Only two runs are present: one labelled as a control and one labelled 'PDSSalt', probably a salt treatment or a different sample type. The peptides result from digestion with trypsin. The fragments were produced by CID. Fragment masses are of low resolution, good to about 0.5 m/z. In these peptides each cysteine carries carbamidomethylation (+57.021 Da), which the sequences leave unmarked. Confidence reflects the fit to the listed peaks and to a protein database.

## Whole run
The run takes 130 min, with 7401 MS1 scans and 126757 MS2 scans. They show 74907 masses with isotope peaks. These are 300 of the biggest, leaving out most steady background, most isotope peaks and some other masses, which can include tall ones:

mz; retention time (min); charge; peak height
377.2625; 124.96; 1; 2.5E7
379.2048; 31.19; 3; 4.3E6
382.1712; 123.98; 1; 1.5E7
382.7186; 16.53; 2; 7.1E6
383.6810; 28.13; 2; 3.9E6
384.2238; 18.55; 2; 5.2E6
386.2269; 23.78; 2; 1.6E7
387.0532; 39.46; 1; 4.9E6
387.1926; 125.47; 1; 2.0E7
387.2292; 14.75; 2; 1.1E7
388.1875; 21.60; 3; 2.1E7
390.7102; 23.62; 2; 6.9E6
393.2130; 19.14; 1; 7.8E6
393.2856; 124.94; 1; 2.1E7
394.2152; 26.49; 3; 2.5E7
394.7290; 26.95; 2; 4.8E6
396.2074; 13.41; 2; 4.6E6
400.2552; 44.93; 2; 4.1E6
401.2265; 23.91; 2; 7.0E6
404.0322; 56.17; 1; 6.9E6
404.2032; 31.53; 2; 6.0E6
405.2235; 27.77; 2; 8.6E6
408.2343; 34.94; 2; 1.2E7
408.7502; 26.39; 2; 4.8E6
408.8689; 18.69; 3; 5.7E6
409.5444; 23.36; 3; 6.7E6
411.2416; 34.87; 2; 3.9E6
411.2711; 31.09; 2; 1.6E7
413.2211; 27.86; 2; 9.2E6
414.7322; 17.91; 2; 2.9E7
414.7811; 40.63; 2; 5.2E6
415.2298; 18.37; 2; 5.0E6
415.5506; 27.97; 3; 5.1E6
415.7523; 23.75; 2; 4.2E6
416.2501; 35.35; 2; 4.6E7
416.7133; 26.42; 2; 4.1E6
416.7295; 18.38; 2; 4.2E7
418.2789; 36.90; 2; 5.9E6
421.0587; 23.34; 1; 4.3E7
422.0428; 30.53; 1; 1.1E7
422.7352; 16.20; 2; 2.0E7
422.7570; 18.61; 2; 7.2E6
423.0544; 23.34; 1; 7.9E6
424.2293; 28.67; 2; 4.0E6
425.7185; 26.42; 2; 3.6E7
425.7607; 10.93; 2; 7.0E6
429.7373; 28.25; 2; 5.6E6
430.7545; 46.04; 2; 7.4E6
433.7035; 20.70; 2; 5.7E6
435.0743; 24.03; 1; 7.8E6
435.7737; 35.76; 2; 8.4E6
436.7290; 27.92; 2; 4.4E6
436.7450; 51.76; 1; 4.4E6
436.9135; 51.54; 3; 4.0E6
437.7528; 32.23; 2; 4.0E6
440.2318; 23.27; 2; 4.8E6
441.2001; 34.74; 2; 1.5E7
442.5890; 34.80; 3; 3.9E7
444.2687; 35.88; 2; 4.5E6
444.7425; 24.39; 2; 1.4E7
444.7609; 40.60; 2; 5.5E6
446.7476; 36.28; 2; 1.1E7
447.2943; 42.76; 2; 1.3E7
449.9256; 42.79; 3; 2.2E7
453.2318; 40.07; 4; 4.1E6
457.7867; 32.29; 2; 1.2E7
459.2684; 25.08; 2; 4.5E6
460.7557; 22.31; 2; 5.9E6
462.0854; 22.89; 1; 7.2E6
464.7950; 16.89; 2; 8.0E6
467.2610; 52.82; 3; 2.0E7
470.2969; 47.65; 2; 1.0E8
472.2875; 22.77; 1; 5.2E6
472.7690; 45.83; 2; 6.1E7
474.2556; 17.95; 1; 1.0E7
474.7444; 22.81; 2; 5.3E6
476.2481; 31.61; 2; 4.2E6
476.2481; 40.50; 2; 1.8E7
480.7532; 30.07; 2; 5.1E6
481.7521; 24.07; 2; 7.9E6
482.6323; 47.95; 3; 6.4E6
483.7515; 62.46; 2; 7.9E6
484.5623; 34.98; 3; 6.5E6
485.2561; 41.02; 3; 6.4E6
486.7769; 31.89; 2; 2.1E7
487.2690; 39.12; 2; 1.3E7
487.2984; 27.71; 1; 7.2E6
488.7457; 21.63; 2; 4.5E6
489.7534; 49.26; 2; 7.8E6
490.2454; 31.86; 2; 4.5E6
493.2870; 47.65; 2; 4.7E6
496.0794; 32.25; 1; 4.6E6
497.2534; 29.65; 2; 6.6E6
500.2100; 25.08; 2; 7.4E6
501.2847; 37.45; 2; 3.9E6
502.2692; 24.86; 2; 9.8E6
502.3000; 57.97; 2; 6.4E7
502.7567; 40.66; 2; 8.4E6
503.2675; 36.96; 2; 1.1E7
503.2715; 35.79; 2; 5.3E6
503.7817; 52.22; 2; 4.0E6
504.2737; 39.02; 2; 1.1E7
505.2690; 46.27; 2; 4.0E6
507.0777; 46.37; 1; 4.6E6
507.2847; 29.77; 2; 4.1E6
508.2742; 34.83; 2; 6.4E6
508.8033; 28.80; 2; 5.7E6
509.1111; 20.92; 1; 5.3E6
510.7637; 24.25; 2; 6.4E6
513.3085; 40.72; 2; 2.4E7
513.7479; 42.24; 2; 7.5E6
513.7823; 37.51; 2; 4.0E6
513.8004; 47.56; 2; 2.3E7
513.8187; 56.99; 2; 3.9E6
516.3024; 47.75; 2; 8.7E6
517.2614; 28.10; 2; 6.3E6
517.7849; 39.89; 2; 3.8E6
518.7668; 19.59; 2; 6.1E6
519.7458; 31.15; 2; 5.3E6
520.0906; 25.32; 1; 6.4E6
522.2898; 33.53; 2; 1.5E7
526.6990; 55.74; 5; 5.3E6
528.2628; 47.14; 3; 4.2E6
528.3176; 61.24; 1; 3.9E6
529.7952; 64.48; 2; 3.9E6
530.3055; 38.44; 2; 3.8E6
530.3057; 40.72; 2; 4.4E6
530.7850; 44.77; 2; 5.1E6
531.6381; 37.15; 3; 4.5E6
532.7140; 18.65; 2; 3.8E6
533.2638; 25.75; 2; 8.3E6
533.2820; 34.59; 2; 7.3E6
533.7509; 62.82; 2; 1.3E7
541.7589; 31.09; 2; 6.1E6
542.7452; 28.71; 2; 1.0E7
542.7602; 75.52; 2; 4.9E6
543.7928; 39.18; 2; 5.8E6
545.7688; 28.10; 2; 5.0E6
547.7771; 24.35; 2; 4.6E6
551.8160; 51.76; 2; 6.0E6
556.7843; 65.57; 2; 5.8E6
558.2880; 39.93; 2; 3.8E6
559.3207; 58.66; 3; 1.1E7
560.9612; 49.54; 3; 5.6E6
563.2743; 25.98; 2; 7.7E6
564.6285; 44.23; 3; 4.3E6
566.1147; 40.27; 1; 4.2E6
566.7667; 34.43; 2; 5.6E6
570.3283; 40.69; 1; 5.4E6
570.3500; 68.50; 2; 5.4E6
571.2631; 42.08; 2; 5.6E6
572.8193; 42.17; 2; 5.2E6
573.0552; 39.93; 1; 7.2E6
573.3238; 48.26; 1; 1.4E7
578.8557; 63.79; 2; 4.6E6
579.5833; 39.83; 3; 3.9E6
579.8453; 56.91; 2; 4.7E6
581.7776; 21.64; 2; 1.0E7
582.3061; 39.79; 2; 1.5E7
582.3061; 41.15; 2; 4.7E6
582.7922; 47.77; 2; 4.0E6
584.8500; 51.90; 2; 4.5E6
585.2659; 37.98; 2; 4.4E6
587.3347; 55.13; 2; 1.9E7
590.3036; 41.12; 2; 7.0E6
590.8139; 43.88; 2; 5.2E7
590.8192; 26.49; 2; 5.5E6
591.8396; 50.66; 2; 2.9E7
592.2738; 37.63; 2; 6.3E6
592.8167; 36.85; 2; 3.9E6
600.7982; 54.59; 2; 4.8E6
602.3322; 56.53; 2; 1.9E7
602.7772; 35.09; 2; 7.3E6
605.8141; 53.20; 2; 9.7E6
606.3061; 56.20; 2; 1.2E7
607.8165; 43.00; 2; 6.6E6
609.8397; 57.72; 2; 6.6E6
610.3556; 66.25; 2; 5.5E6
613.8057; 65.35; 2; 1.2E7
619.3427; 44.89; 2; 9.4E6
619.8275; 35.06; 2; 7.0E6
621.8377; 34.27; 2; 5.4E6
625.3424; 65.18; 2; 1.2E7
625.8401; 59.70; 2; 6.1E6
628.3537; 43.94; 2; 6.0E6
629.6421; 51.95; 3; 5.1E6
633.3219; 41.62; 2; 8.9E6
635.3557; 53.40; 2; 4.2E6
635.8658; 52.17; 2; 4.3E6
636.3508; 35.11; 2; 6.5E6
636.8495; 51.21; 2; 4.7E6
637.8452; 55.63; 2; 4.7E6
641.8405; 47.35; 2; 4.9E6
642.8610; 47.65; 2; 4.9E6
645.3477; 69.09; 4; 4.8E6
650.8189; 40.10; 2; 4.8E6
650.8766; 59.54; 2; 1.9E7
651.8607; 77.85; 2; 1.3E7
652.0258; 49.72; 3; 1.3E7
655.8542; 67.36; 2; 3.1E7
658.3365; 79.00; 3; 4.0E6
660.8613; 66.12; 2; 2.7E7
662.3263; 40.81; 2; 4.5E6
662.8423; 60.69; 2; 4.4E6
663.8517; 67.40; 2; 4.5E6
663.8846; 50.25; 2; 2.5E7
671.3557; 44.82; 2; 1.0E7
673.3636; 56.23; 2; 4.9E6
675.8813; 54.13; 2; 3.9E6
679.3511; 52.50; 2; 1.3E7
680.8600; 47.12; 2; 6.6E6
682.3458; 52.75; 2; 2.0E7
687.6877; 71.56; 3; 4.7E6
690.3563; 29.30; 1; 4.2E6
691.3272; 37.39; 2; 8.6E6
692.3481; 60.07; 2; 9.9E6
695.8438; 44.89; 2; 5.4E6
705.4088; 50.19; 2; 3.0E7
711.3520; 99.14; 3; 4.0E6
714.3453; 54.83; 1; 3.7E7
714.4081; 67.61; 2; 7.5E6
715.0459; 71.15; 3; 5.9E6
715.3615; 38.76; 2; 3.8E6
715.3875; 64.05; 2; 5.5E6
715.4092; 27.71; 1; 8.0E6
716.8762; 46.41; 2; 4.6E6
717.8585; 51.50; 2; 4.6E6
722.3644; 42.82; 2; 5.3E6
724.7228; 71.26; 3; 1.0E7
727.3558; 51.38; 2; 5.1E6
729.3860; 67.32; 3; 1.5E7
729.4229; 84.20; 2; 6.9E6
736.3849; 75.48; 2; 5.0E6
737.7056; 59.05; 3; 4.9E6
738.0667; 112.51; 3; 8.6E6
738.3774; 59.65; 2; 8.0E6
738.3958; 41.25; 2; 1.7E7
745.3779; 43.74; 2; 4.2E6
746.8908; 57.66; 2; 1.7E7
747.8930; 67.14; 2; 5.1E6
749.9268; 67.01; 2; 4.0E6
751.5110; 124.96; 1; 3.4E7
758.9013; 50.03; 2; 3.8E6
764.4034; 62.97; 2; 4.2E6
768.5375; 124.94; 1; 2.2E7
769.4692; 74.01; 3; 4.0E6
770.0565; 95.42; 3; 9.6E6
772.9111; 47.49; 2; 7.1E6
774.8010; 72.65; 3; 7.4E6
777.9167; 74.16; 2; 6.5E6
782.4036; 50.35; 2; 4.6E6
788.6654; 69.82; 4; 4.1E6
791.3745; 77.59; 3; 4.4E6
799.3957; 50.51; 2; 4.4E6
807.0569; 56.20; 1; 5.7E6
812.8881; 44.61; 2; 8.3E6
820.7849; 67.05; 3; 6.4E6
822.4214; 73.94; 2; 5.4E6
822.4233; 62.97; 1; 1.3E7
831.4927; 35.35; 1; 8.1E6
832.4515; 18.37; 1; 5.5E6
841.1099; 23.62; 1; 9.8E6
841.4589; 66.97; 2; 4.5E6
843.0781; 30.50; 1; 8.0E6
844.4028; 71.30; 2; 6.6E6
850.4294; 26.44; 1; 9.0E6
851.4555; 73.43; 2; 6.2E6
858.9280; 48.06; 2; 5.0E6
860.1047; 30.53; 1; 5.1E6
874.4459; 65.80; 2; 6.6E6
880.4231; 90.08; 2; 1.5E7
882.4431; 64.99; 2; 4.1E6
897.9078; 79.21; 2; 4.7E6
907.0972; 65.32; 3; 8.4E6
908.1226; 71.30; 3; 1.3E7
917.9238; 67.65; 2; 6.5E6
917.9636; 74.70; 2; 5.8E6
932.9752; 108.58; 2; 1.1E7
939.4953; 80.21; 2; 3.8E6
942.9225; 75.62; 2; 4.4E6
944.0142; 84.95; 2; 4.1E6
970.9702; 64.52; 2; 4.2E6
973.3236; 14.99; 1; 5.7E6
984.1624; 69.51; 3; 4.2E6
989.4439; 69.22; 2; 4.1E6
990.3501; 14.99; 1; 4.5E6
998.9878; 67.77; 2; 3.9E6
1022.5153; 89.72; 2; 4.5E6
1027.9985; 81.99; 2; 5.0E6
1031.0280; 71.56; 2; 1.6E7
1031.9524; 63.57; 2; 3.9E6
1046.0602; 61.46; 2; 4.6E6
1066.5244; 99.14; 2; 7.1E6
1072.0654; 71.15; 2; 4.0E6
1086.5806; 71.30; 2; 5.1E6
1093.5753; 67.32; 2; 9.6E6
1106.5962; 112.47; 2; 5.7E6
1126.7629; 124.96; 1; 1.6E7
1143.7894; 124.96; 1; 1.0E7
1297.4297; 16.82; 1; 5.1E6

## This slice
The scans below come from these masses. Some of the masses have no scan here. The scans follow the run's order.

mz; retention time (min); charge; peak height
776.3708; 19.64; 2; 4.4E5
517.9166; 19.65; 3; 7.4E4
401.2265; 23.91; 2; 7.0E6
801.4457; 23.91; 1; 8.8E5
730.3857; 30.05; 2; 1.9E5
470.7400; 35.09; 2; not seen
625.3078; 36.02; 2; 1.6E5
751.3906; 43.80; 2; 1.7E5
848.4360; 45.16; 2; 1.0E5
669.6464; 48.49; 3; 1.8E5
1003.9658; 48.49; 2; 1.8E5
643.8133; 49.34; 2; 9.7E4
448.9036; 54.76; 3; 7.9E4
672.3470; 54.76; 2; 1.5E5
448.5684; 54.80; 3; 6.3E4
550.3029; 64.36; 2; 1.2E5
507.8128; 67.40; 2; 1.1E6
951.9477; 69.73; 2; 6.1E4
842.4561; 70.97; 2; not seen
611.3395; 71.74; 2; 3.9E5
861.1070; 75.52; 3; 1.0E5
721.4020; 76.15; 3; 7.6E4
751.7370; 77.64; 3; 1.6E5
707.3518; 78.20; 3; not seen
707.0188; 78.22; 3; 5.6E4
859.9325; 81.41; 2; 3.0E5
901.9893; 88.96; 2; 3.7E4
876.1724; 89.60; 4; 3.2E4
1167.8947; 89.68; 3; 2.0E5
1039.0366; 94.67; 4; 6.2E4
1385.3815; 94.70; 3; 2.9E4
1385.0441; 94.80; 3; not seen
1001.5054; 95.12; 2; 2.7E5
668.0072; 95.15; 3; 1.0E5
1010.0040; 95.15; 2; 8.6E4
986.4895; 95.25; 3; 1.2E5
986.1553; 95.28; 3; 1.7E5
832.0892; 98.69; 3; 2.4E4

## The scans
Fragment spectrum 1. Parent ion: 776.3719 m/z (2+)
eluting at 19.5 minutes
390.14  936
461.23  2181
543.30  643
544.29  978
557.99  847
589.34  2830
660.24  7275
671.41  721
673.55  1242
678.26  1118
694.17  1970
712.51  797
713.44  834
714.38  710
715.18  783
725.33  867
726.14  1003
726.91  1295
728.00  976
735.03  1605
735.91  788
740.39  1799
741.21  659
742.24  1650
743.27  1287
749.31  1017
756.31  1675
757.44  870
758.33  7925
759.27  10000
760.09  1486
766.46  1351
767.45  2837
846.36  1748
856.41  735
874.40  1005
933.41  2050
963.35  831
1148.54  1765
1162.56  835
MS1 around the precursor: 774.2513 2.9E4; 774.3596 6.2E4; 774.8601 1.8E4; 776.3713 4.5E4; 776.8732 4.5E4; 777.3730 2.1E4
Top hit: TSSQSQSSVAGAAGASR 99%
Ions assigned:
ion	m/z
y4+	390.14
y5+	461.23
y7+	589.34
y8+	660.24
a7+	678.26
y9+	759.27
y9+ isotope	760.09
precursor-H2O++	767.45
y10+	846.36
b9-H2O+	874.40
y11+	933.41
b10+	963.35
y13+	1148.54
b13+	1162.56

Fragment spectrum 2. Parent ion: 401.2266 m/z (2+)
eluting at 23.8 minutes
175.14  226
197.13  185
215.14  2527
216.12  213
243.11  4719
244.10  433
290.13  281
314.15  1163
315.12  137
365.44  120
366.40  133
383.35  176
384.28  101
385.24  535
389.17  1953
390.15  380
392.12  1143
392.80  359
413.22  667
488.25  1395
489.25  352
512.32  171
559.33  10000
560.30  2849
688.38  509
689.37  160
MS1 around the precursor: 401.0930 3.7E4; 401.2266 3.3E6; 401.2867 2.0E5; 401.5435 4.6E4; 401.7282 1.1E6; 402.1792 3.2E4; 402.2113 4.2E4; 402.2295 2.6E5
Top hit: LEAVVDR 95%
Ions assigned:
ion	m/z
y1+	175.14
a2+	215.14
b2+	243.11
y2+	290.13
b3+	314.15
a4+	385.24
y3+	389.17
y3+ isotope	390.15
precursor-H2O++	392.12
b4+	413.22
y4+	488.25
y4+ isotope	489.25
b5+	512.32
y5+	559.33
y5+ isotope	560.30
y6+	688.38
y6+ isotope	689.37

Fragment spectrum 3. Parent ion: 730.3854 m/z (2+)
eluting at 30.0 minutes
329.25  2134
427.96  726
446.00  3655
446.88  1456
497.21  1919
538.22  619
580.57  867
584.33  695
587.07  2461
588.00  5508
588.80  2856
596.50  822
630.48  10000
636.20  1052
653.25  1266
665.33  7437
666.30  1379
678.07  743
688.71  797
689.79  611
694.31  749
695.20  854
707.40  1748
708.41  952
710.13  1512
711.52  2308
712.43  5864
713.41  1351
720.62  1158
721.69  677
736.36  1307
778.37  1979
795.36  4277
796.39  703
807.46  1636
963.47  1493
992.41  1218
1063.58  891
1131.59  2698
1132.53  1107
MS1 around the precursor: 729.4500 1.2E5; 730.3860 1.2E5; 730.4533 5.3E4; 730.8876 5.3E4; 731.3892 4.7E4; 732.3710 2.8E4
Top hit: AEPVANAAAPAPAPGR 99%
Ions assigned:
ion	m/z
y3+	329.25
y5+	497.21
y14++	630.48
b7-NH3+	636.20
b7+	653.25
y7+	665.33
y7+ isotope	666.30
b8-NH3+	707.40
b8-NH3+ isotope	708.41
y8+	736.36
b9-NH3+	778.37
b9+	795.36
b9+ isotope	796.39
y9+	807.46
b11+	963.47
y11+	992.41
y12+	1063.58
b13+	1131.59
b13+ isotope	1132.53

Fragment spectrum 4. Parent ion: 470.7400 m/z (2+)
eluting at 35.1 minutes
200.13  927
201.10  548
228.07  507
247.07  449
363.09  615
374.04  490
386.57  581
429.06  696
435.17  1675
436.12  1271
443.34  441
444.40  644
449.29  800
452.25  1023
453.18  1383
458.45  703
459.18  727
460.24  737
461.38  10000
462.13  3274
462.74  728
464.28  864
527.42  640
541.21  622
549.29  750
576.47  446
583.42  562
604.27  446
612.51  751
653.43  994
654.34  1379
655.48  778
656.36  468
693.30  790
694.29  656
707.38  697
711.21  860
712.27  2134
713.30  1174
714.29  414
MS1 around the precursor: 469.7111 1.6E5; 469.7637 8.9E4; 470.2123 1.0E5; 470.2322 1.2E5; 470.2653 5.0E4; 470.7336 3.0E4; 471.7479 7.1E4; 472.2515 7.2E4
Top hit: unknown

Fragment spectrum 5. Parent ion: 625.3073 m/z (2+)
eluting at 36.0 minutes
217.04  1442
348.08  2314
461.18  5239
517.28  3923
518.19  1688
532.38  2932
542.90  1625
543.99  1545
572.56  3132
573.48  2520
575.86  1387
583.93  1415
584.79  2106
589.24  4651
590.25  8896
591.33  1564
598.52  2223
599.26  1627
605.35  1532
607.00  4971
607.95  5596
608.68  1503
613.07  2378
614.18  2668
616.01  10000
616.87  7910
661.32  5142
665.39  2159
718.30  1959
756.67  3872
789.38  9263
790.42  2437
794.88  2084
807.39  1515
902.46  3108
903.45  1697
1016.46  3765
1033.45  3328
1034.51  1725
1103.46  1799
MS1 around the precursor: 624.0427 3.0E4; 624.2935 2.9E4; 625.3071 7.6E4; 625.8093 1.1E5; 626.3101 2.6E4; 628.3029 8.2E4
Top hit: SEMLQEANISK 99%
Ions assigned:
ion	m/z
b2+	217.04
b3+	348.08
b4+ or y4+	461.18
y9++	517.28
y5+	532.38
b5+	589.24
precursor-H2O++	616.01
y6+	661.32
b6+	718.30
y7+	789.38
y7+ isotope	790.42
y8+	902.46
b9+	1016.46
y9+	1033.45
y9+ isotope	1034.51
b10+	1103.46

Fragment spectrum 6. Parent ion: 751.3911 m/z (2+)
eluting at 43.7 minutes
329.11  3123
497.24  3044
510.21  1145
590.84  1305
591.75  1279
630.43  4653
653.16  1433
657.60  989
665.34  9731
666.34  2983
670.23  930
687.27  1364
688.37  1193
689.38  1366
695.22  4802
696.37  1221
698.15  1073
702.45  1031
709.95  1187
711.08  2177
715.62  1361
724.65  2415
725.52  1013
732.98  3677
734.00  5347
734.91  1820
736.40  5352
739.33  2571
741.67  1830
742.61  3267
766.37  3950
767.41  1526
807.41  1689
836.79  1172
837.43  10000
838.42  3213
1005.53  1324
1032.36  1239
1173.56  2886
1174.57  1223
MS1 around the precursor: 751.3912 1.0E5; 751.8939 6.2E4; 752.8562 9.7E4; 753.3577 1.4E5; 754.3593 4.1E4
Compared with scan 3, this peptide measures about 42.01 Da heavier. The peaks in common include scan 3's y3+, y5+, y7+, y8+, y9+ and y14++. Shifted by that mass: scan 3's b7+ to 695.22, b9+ to 837.43, b11+ to 1005.53, b13+ to 1173.56.
Top hit: (+42.01)-AEPVANAAAPAPAPGR 90%
Ions assigned:
ion	m/z
y3+	329.11
y5+	497.24
b5+	510.21
y14++	630.43
y7+	665.34
y7+ isotope	666.34
b7+	695.22
b7+ isotope	696.37
y8+	736.40
precursor-H2O++	742.61
b8+	766.37
b8+ isotope	767.41
y9+	807.41
b9+	837.43
b9+ isotope	838.42
b11+	1005.53
b13+	1173.56
b13+ isotope	1174.57

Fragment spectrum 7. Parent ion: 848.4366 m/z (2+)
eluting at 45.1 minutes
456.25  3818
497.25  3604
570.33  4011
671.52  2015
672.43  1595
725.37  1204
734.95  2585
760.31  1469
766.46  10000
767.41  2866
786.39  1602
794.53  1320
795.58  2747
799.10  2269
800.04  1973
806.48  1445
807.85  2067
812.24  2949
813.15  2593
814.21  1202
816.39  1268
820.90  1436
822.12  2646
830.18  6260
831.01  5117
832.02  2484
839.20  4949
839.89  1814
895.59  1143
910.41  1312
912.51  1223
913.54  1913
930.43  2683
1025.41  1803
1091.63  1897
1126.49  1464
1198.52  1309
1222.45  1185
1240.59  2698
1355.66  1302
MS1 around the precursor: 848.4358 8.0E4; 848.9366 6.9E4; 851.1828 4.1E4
Top hit: VQLTNDDGSPVNPAIR 99%
Ions assigned:
ion	m/z
y4+	456.25
y5+	570.33
y14++	734.95
y7+	766.46
y7+ isotope	767.41
b7+	786.39
y15++	799.10
precursor-H2O++	839.20
y9+	910.41
b9-H2O+	912.51
b9+	930.43
y10+	1025.41
b11+	1126.49
b12+	1240.59
y13+	1355.66

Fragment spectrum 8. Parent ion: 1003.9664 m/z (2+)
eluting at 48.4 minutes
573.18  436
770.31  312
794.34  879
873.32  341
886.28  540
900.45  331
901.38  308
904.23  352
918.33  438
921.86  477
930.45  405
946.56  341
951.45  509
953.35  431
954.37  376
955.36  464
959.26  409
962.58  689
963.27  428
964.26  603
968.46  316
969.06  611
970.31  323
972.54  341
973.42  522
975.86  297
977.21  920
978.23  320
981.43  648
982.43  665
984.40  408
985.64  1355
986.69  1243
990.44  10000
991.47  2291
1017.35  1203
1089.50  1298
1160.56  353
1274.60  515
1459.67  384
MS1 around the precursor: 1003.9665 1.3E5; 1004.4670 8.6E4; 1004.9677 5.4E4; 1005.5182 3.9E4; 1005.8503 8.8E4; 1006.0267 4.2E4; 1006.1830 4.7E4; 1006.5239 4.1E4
Top hit: ISTMDGQNAVPVMNSADTR 90%
Ions assigned:
ion	m/z
y7+	794.34
b9-H2O+	900.45
b9+	918.33
y9-H2O+	972.54
y9-NH3+	973.42
y9+	990.44
y9+ isotope	991.47
b10+	1017.35
y10+	1089.50
y11+	1160.56
y12+	1274.60
y14+	1459.67

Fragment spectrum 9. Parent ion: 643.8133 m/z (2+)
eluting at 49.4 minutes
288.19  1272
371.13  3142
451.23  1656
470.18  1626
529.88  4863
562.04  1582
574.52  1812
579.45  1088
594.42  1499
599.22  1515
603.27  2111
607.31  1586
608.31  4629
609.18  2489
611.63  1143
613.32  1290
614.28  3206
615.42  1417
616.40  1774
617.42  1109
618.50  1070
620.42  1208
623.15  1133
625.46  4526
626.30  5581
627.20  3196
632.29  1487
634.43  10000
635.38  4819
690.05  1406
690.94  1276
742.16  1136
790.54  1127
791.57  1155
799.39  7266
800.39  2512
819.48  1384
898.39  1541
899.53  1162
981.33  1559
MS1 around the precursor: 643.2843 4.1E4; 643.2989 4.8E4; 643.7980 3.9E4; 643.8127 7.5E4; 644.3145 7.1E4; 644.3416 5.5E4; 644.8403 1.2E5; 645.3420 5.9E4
Top hit: EVCVGQYYLR 99%
Ions assigned:
ion	m/z
y2+	288.19
b3-H2O+	371.13
y3+	451.23
b4-H2O+	470.18
y8++	529.88
y9++	579.45
y4+	614.28
y4+ isotope	615.42
precursor-H2O++	634.43
y5+	742.16
y6+	799.39
y6+ isotope	800.39
y7+	898.39
b8-H2O+	981.33

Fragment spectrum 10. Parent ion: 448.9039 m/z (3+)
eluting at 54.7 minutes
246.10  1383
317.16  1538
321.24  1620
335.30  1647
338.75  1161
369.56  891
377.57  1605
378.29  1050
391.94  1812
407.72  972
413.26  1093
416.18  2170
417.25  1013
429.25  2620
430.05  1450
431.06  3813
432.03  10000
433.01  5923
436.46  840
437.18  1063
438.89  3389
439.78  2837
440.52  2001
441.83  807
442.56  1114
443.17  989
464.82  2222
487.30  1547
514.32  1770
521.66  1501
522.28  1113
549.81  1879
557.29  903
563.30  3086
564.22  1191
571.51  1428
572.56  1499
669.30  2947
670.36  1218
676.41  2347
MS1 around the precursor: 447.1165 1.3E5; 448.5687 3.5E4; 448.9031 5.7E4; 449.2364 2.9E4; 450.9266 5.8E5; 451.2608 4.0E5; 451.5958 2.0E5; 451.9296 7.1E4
Top hit: DSVAAEAAAAAVAAR with an M+1 precursor 80%
Ions assigned:
ion	m/z
y2+	246.10
y3+	317.16
y4+	416.18
b10++	429.25
b11++	464.82
y5+	487.30
b12++	514.32
y12++	521.66
b13++	549.81
y13++	571.51

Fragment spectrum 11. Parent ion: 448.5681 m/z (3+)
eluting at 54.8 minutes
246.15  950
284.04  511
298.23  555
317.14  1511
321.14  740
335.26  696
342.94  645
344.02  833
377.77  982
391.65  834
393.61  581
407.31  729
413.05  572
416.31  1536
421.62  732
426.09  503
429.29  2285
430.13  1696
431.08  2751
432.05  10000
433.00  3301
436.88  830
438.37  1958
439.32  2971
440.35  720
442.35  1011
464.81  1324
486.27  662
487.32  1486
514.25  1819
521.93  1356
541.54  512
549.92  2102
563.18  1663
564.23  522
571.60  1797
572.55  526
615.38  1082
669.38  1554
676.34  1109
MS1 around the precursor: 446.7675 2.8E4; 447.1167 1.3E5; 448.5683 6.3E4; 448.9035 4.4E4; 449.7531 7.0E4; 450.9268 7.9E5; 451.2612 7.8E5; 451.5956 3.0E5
Top hit: DSVAAEAAAAAVAAR 99%
Ions assigned:
ion	m/z
y2+	246.15
b3-H2O+	284.04
y3+	317.14
b9++	393.61
y4+	416.31
b10++	429.29
b11++	464.81
y11++	486.27
y5+	487.32
b12++	514.25
y12++	521.93
b13++	549.92
y13++	571.60

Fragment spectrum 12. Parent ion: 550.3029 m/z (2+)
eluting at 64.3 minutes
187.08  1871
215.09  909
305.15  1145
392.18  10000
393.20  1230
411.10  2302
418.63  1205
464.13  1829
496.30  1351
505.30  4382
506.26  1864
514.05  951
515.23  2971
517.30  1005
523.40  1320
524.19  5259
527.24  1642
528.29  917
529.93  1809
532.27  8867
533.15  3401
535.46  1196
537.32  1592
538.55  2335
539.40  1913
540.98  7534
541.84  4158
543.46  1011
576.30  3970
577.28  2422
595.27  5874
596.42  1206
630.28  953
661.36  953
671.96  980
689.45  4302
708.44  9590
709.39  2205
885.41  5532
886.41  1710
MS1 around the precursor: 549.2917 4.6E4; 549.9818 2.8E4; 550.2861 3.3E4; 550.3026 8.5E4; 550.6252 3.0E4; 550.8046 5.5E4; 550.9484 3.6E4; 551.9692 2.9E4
Top hit: (-17.03)-QLGELAISTGK 95%
Ions assigned:
ion	m/z
y2-NH3+	187.08
y3+	305.15
y4+	392.18
b4+	411.10
y5+	505.30
b5+	524.19
precursor-H2O++	540.98
y6+	576.30
b6+	595.27
b6+ isotope	596.42
y7+	689.45
b7+	708.44
b7+ isotope	709.39

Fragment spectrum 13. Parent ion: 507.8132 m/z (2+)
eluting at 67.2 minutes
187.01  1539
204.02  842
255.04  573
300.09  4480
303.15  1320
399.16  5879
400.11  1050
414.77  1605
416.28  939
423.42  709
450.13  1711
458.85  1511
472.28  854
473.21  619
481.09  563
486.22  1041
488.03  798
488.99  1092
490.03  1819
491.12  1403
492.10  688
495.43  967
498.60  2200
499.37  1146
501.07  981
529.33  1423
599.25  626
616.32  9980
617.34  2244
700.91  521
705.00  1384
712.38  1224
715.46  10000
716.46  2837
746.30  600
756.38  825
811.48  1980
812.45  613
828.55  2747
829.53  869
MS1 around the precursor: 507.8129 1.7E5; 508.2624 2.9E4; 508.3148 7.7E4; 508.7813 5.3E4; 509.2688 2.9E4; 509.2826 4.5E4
Top hit: DALVSLIVGK 50% or DAIVSLIVGK 50%
The sequence fits with Ile and with Leu.
Ions assigned for the leading candidate:
ion	m/z
b2+	187.01
y2+	204.02
b3+	300.09
y3+	303.15
b4+	399.16
b4+ isotope	400.11
y8++	414.77
y4+	416.28
b5+	486.22
y5+	529.33
b6+	599.25
y6+	616.32
y6+ isotope	617.34
b7+	712.38
y7+	715.46
y7+ isotope	716.46
b8+	811.48
b8+ isotope	812.45
y8+	828.55
y8+ isotope	829.53

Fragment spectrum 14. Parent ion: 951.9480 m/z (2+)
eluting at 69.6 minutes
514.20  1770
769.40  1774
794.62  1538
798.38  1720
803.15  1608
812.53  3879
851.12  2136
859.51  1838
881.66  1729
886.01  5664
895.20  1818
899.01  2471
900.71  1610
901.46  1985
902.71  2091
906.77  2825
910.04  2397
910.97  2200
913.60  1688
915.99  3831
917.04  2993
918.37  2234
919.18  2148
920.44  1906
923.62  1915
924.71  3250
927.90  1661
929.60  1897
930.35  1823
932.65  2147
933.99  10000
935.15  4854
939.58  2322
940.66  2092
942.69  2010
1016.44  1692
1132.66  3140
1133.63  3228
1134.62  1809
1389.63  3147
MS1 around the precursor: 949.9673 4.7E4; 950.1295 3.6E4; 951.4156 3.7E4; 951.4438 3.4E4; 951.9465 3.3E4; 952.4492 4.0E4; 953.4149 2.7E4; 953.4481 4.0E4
Top hit: unknown

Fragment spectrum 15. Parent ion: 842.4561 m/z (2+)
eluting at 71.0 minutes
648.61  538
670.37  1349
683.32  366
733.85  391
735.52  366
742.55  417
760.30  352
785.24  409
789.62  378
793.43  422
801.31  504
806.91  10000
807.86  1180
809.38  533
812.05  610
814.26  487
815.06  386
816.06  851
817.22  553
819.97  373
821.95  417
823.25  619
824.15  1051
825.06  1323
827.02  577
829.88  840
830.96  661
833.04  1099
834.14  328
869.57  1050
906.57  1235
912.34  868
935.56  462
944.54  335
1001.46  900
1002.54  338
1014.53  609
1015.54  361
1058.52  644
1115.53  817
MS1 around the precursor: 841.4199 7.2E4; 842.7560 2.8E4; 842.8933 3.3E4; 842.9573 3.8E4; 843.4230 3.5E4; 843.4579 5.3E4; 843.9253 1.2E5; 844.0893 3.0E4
Top hit: DVIGLAGGPAYPVELGR 90%
Ions assigned:
ion	m/z
y6+	670.37
b8+	683.32
y9+	1001.46
y9+ isotope	1002.54
b11+	1014.53
b11+ isotope	1015.54
y10+	1058.52
y11+	1115.53

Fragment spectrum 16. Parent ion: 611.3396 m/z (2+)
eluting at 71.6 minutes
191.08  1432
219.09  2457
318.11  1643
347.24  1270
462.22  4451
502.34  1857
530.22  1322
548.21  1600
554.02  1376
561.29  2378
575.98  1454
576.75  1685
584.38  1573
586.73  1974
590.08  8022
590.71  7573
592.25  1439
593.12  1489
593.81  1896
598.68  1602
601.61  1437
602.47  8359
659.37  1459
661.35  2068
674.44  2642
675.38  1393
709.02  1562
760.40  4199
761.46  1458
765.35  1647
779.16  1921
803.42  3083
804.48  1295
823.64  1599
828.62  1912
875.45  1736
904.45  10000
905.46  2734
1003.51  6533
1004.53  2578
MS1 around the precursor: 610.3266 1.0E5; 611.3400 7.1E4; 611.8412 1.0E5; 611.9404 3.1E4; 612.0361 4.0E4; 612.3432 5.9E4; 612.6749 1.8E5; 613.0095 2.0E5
Top hit: AFVTELVDSLK 99%
Ions assigned:
ion	m/z
a2+	191.08
b2+	219.09
b3+	318.11
y3+	347.24
y4+	462.22
y9++	502.34
b5-H2O+	530.22
b5+	548.21
y5+	561.29
y10++	575.98
precursor-H2O++	602.47
b6+	661.35
y6+	674.44
y6+ isotope	675.38
b7+	760.40
b7+ isotope	761.46
y7+	803.42
y7+ isotope	804.48
b8+	875.45
y8+	904.45
y8+ isotope	905.46
y9+	1003.51
y9+ isotope	1004.53

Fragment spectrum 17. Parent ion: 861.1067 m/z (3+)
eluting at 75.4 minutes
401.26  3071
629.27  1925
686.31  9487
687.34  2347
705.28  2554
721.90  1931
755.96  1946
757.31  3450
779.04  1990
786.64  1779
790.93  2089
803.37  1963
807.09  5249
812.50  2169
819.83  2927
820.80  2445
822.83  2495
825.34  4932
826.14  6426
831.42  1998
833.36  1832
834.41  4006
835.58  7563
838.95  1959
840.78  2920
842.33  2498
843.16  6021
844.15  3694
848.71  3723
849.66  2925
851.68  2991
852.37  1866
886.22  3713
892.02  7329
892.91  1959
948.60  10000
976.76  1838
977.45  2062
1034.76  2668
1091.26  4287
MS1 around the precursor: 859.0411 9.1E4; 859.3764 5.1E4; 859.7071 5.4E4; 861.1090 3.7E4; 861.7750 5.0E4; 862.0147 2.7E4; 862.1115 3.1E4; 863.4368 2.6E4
Top hit: VISDAGGGGVTEEQAAAVGLLGDLPER 60%
Ions assigned:
ion	m/z
y3+	401.26
y5+	629.27
y6+	686.31
y6+ isotope	687.34
y14++	705.28
b16++	721.90
b17++	757.31
b18++	807.09
y16++	834.41
b19++	835.58
b20++	892.02
b21++	948.60
b22++	977.45
b23++	1034.76
b24++	1091.26

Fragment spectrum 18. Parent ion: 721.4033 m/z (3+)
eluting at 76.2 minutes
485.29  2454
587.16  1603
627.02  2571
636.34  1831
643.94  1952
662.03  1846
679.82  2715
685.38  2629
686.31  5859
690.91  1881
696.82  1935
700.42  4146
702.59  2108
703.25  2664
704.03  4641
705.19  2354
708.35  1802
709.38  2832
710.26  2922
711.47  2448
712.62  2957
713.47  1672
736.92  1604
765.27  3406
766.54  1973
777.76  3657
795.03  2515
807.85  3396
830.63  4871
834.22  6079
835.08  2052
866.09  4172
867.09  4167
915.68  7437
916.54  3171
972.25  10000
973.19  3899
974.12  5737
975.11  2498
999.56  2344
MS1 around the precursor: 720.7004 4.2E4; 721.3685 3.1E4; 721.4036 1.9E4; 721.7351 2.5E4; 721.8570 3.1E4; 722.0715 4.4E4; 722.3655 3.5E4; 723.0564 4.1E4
Top hit: SMLYIETADRPGLLLEVIK with an M+1 precursor 75%
Ions assigned:
ion	m/z
y11++	627.02
a6+	709.38
y14++	777.76
y15++	834.22
y16++	915.68
y17++	972.25

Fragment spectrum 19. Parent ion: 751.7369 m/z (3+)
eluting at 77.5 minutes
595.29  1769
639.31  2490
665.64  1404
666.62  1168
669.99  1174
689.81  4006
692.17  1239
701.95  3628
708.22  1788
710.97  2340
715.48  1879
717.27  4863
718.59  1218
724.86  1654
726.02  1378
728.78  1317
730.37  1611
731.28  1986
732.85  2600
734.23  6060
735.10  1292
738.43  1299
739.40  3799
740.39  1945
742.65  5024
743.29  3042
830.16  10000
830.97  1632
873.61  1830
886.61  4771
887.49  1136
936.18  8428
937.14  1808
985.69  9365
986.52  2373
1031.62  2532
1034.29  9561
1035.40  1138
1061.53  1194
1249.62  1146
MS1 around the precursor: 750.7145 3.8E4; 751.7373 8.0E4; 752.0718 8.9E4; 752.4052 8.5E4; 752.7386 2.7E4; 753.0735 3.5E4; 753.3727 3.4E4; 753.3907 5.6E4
Top hit: WPVVIPEEELGMSFPGIKPK 99%
Ions assigned:
ion	m/z
b5+	595.29
y6+	639.31
y19+++	689.81
b6+	692.17
y13++	717.27
b13++	734.23
y15++	830.16
y8+	873.61
y16++	886.61
y17++	936.18
y18++	985.69
y19++	1034.29
y10+ or b9-H2O+	1061.53
b11+	1249.62

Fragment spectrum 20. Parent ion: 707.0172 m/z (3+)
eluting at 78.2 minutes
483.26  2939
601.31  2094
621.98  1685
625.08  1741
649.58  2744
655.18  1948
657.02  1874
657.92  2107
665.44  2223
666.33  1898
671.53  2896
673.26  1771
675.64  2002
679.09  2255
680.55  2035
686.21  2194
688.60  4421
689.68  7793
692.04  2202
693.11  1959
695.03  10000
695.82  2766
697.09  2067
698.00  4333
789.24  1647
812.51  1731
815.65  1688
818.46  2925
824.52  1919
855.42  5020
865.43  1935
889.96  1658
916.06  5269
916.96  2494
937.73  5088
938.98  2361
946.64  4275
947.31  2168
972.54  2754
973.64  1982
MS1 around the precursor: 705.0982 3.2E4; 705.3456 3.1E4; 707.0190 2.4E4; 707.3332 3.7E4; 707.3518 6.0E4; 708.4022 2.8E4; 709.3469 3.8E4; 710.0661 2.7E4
Top hit: IIILDEADSMTEDAQNALR with an M+1 precursor 65%
Ions assigned:
ion	m/z
y12++	675.64
b6-H2O+	679.09
b6+	697.09
y16++	889.96
y8+ or b17++	916.06
y17++	946.64
b18++	972.54

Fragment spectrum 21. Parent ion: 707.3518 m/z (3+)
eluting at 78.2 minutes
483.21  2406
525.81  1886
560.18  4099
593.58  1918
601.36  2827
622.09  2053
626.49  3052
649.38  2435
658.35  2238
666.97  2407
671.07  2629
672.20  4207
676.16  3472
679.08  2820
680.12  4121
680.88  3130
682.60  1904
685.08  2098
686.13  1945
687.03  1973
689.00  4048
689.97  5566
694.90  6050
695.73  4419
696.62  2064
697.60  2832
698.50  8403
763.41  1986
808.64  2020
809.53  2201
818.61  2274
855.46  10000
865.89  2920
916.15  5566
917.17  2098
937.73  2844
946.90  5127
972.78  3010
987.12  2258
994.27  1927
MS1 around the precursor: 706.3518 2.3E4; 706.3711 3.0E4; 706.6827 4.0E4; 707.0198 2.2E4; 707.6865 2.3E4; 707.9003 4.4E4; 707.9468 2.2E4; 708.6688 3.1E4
Top hit: IIILDEADSMTEDAQNALR with an M+2 precursor 50%
Ions assigned:
ion	m/z
y5+	601.36
y6+	672.20
y12++	676.16
b17++ or y8+	916.15
y17++	946.90
b18++	972.78

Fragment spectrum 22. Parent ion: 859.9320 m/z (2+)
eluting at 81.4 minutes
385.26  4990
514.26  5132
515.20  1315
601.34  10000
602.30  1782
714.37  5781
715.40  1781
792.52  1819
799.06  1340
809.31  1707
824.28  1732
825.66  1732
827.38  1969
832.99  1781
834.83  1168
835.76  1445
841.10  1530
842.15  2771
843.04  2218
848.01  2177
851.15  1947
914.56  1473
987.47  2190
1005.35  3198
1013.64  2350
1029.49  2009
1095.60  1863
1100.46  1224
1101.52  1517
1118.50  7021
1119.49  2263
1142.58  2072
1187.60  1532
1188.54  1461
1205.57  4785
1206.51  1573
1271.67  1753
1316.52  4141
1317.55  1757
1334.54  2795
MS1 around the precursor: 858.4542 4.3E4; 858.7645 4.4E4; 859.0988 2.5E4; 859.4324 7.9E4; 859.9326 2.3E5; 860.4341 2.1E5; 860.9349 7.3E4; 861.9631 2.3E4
Top hit: DANFELDSLISEPLR 99%
Ions assigned:
ion	m/z
y3+	385.26
y4+	514.26
y4+ isotope	515.20
y5+	601.34
y5+ isotope	602.30
y6+	714.37
y6+ isotope	715.40
y7+	827.38
precursor-H2O++	851.15
y8+	914.56
b9-H2O+	987.47
b9+	1005.35
y9+	1029.49
b10-H2O+	1100.46
b10-NH3+	1101.52
b10+	1118.50
b10+ isotope	1119.49
y10+	1142.58
b11-H2O+	1187.60
b11+	1205.57
b11+ isotope	1206.51
y11+	1271.67
b12-H2O+	1316.52
b12+	1334.54

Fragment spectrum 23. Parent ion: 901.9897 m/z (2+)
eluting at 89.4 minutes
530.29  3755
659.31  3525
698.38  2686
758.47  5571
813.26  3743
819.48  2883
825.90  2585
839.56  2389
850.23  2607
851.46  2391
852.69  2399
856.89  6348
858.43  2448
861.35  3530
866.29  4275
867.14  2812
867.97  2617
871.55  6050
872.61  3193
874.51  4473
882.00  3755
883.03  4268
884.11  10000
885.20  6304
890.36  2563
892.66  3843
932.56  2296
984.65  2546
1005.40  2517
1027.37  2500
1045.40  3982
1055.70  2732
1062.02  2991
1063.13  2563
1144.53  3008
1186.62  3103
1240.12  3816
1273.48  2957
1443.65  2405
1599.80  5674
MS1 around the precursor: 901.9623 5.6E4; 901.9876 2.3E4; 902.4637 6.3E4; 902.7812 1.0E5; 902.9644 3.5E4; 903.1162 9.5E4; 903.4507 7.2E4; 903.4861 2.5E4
Top hit: MGGGRAMATAAKVAGIGVGK 50%
Ions assigned:
ion	m/z
y6+ or b6+	530.29
precursor-H2O++	892.66
b14+ or y14+	1273.48
b16+	1443.65
b18+	1599.80

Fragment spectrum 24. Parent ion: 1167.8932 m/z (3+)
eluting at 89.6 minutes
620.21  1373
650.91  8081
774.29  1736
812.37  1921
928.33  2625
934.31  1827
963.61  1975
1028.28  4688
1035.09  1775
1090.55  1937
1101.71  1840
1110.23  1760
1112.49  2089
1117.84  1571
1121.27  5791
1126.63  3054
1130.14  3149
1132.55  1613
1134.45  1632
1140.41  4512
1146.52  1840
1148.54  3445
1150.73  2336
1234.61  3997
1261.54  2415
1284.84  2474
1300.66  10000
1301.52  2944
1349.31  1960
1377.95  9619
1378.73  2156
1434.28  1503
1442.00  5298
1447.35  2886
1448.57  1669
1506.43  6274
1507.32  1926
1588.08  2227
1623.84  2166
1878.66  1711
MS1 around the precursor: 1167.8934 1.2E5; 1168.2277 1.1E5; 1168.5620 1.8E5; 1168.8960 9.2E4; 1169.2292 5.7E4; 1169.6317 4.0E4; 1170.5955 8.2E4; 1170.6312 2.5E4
Top hit: DPDYEQGETLLWEASGSPLIPLSEFSHPSTAK 90%
Ions assigned:
ion	m/z
b5+	620.21
y12++	650.91
y15++	812.37
y18++	928.33
b8+	934.31
y19++	963.61
y20++	1028.28
y10+	1090.55
b20++	1101.71
y21++	1121.27
b10+	1148.54
y23++	1234.61
b11+	1261.54
y24++	1284.84
y12+	1300.66
y12+ isotope	1301.52
y25++	1349.31
y26++	1377.95
y27++	1442.00
y28++	1506.43
y29++	1588.08
y15+	1623.84
b17+	1878.66

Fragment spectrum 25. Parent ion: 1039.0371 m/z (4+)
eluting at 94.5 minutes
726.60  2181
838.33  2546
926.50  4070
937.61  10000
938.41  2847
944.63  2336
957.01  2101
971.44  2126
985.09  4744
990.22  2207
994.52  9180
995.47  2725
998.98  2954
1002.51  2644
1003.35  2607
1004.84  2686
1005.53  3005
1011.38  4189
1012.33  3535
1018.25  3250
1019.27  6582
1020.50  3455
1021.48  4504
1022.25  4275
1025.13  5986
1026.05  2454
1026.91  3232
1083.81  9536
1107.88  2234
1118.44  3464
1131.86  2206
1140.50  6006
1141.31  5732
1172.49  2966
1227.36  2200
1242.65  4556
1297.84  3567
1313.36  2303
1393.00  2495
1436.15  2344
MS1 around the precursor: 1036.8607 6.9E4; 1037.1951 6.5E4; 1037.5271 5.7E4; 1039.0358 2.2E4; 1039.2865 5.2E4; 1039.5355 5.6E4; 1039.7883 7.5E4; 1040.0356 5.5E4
Top hit: DVNVPVVGGHAGVTILPLLSQVNPPCSFTSEEISYLTSR 60%
Ions assigned:
ion	m/z
y6+	726.60
b19++	926.50
y16++	937.61
y17++	994.52
b22++	1083.81
y19++	1107.88
b23-H2O++	1131.86
b23++	1140.50
y35+++	1242.65
y23++	1313.36

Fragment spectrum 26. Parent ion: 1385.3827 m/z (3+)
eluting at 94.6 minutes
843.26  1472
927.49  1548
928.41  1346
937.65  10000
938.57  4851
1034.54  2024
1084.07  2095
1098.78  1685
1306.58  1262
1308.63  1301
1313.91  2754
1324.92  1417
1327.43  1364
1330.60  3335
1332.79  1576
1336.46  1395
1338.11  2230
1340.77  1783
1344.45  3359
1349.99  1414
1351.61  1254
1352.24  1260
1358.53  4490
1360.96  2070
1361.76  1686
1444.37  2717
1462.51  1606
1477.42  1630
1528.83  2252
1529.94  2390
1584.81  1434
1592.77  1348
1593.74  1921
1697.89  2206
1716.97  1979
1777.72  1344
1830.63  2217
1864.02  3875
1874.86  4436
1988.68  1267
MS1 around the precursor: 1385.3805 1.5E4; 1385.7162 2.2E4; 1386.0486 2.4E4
Top hit: none found

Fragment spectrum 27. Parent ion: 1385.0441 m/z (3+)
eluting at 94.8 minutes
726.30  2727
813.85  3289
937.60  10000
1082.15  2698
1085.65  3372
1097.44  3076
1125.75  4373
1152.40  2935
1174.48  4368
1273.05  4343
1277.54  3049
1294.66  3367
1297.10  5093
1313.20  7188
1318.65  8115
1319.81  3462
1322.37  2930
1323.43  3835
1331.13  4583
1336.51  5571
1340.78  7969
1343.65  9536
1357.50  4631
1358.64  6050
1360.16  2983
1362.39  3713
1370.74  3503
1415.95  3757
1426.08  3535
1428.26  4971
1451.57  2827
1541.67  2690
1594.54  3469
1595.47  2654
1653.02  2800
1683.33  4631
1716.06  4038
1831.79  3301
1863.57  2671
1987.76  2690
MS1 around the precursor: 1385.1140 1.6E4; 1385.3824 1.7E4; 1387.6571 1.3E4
Top hit: DVNVPVVGGHAGVTILPLLSQVNPPCSFTSEEISYLTSR 90%
Ions assigned:
ion	m/z
y6+	726.30
b17++	813.85
y16++	937.60
y9+	1097.44
y23++	1313.20
b15+	1415.95
y32++	1716.06
y35++	1863.57
y17+	1987.76

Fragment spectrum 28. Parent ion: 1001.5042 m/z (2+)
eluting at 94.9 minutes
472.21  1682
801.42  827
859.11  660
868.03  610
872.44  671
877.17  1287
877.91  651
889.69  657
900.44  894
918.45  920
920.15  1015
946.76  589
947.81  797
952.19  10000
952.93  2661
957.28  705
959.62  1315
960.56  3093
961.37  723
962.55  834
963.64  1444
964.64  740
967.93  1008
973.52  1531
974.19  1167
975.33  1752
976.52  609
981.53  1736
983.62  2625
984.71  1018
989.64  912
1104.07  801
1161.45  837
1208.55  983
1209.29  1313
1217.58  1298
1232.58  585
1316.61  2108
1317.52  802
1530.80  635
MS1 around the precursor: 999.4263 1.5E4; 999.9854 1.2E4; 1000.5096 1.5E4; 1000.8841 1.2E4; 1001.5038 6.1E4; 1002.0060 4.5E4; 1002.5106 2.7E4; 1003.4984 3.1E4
Top hit: EDGLASIVDVMASELPVEK 90%
Ions assigned:
ion	m/z
y4+	472.21
y7+	801.42
y8+	872.44
b9+	900.44
b10-H2O+	981.53
y11+	1217.58
y12+	1316.61
y12+ isotope	1317.52
b15+	1530.80

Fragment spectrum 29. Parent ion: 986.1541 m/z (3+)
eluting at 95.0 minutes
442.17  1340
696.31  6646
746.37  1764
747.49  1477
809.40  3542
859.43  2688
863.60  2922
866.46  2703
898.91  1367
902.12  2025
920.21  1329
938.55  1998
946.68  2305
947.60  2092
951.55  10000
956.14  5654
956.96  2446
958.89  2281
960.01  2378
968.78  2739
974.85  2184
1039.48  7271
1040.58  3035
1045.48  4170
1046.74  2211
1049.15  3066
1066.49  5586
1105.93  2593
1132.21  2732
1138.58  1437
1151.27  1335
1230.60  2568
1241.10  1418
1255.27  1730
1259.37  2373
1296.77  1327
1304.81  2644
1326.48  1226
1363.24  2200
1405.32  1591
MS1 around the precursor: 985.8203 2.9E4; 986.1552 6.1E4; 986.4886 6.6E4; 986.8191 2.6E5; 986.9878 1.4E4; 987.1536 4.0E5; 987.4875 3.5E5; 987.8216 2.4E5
Top hit: IMQQTDEDHTLTQLANAWLDIAVGGSK with an M+1 precursor 90%
Ions assigned:
ion	m/z
y8+	746.37
y9+	859.43
b15++	863.60
b17++	956.14
y10+	1045.48
y20-H2O++	1046.74
b18++	1049.15
b19++	1105.93
y12+	1230.60
b22++	1255.27
b23++	1304.81
b26++	1405.32

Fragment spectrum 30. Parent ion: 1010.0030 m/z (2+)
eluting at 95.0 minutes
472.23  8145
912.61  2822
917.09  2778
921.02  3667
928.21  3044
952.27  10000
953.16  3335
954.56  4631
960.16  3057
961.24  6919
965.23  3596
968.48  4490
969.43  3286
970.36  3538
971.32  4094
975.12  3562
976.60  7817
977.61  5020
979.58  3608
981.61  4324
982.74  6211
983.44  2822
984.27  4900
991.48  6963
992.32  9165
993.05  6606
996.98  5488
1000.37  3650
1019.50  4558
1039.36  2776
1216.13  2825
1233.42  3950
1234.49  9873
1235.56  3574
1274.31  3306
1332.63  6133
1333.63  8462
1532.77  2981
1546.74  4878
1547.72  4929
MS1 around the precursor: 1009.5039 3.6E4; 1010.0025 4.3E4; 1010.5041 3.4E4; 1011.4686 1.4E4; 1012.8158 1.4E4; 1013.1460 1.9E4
Top hit: EDGLASIVDVM(+15.99)ASELPVEK with an M+1 precursor 80%
Ions assigned:
ion	m/z
y4+	472.23
precursor-H2O++	1000.37
y9+	1019.50
y11+	1233.42
y12+	1332.63
y14+	1532.77
b15+	1546.74
b15+ isotope	1547.72

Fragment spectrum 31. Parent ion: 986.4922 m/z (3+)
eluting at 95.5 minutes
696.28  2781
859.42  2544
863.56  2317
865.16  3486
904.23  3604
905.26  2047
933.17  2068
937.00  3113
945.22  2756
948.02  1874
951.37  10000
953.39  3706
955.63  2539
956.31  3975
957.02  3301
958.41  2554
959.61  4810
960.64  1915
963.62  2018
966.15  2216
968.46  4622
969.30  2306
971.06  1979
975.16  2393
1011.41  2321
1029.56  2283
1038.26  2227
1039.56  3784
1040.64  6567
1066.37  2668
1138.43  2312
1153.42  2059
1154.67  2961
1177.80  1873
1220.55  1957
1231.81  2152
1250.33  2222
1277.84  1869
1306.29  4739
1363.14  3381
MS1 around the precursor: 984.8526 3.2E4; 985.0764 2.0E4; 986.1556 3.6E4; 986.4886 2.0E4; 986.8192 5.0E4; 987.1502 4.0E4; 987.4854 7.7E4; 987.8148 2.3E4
Top hit: IMQQTDEDHTLTQLANAWLDIAVGGSK with an M+2 precursor 30% or GLNGVPDIVECSYVQSTVTELPFFASK 20%
The fragments do not clearly separate these candidates.
Ions assigned for the leading candidate:
ion	m/z
y9+	859.42
b15++	863.56
b17++	956.31
y22++	1177.80

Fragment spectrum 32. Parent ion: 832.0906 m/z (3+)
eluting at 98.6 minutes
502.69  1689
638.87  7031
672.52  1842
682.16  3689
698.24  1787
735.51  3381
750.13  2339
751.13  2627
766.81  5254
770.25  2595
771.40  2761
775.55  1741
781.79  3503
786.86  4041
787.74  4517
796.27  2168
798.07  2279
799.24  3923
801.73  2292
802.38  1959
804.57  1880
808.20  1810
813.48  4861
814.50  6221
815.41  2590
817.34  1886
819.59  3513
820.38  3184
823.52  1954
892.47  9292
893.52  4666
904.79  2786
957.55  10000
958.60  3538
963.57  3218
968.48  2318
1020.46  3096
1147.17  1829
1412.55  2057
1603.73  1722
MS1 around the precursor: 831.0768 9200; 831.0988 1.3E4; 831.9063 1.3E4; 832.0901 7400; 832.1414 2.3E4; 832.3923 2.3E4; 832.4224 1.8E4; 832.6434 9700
Top hit: TMVVATLAEVAQEMGAPISAYVDK 90%
Ions assigned:
ion	m/z
b13++	672.52
y6+	682.16
b7-H2O+	698.24
b15++	766.81
b16++	801.73
y8+	892.47
y8+ isotope	893.52
y9+	963.57
y10+	1020.46

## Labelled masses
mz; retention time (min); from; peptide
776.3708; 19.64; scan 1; TSSQSQSSVAGAAGASR
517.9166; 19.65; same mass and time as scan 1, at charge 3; TSSQSQSSVAGAAGASR
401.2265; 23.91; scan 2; LEAVVDR
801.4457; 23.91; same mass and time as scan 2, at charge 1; LEAVVDR
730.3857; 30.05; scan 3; AEPVANAAAPAPAPGR
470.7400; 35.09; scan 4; unknown
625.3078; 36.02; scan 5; SEMLQEANISK
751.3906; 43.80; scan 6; (+42.01)-AEPVANAAAPAPAPGR
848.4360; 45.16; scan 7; VQLTNDDGSPVNPAIR
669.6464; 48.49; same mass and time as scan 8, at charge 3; ISTMDGQNAVPVMNSADTR
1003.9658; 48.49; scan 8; ISTMDGQNAVPVMNSADTR
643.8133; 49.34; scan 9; EVCVGQYYLR
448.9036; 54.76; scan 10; DSVAAEAAAAAVAAR with an M+1 precursor (uncertain)
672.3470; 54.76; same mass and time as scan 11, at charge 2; DSVAAEAAAAAVAAR
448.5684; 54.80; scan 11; DSVAAEAAAAAVAAR
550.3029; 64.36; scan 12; (-17.03)-QLGELAISTGK
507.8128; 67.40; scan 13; DALVSLIVGK (I or L uncertain)
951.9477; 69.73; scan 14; unknown
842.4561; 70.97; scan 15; DVIGLAGGPAYPVELGR
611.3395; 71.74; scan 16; AFVTELVDSLK
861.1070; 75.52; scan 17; VISDAGGGGVTEEQAAAVGLLGDLPER (uncertain)
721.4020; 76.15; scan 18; SMLYIETADRPGLLLEVIK with an M+1 precursor (uncertain)
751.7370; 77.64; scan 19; WPVVIPEEELGMSFPGIKPK
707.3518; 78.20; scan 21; IIILDEADSMTEDAQNALR with an M+2 precursor (uncertain)
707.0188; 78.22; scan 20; IIILDEADSMTEDAQNALR with an M+1 precursor (uncertain)
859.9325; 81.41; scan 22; DANFELDSLISEPLR
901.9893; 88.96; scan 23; MGGGRAMATAAKVAGIGVGK (only a guess)
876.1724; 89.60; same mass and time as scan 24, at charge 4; DPDYEQGETLLWEASGSPLIPLSEFSHPSTAK
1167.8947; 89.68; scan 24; DPDYEQGETLLWEASGSPLIPLSEFSHPSTAK
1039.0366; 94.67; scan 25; DVNVPVVGGHAGVTILPLLSQVNPPCSFTSEEISYLTSR (uncertain)
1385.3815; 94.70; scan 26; unknown
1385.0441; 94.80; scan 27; DVNVPVVGGHAGVTILPLLSQVNPPCSFTSEEISYLTSR
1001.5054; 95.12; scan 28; EDGLASIVDVMASELPVEK
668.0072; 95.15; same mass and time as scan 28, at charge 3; EDGLASIVDVMASELPVEK
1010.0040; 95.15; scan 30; EDGLASIVDVM(+15.99)ASELPVEK with an M+1 precursor (uncertain)
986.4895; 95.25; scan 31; IMQQTDEDHTLTQLANAWLDIAVGGSK with an M+2 precursor (only a guess)
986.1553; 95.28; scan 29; IMQQTDEDHTLTQLANAWLDIAVGGSK with an M+1 precursor
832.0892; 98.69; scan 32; TMVVATLAEVAQEMGAPISAYVDK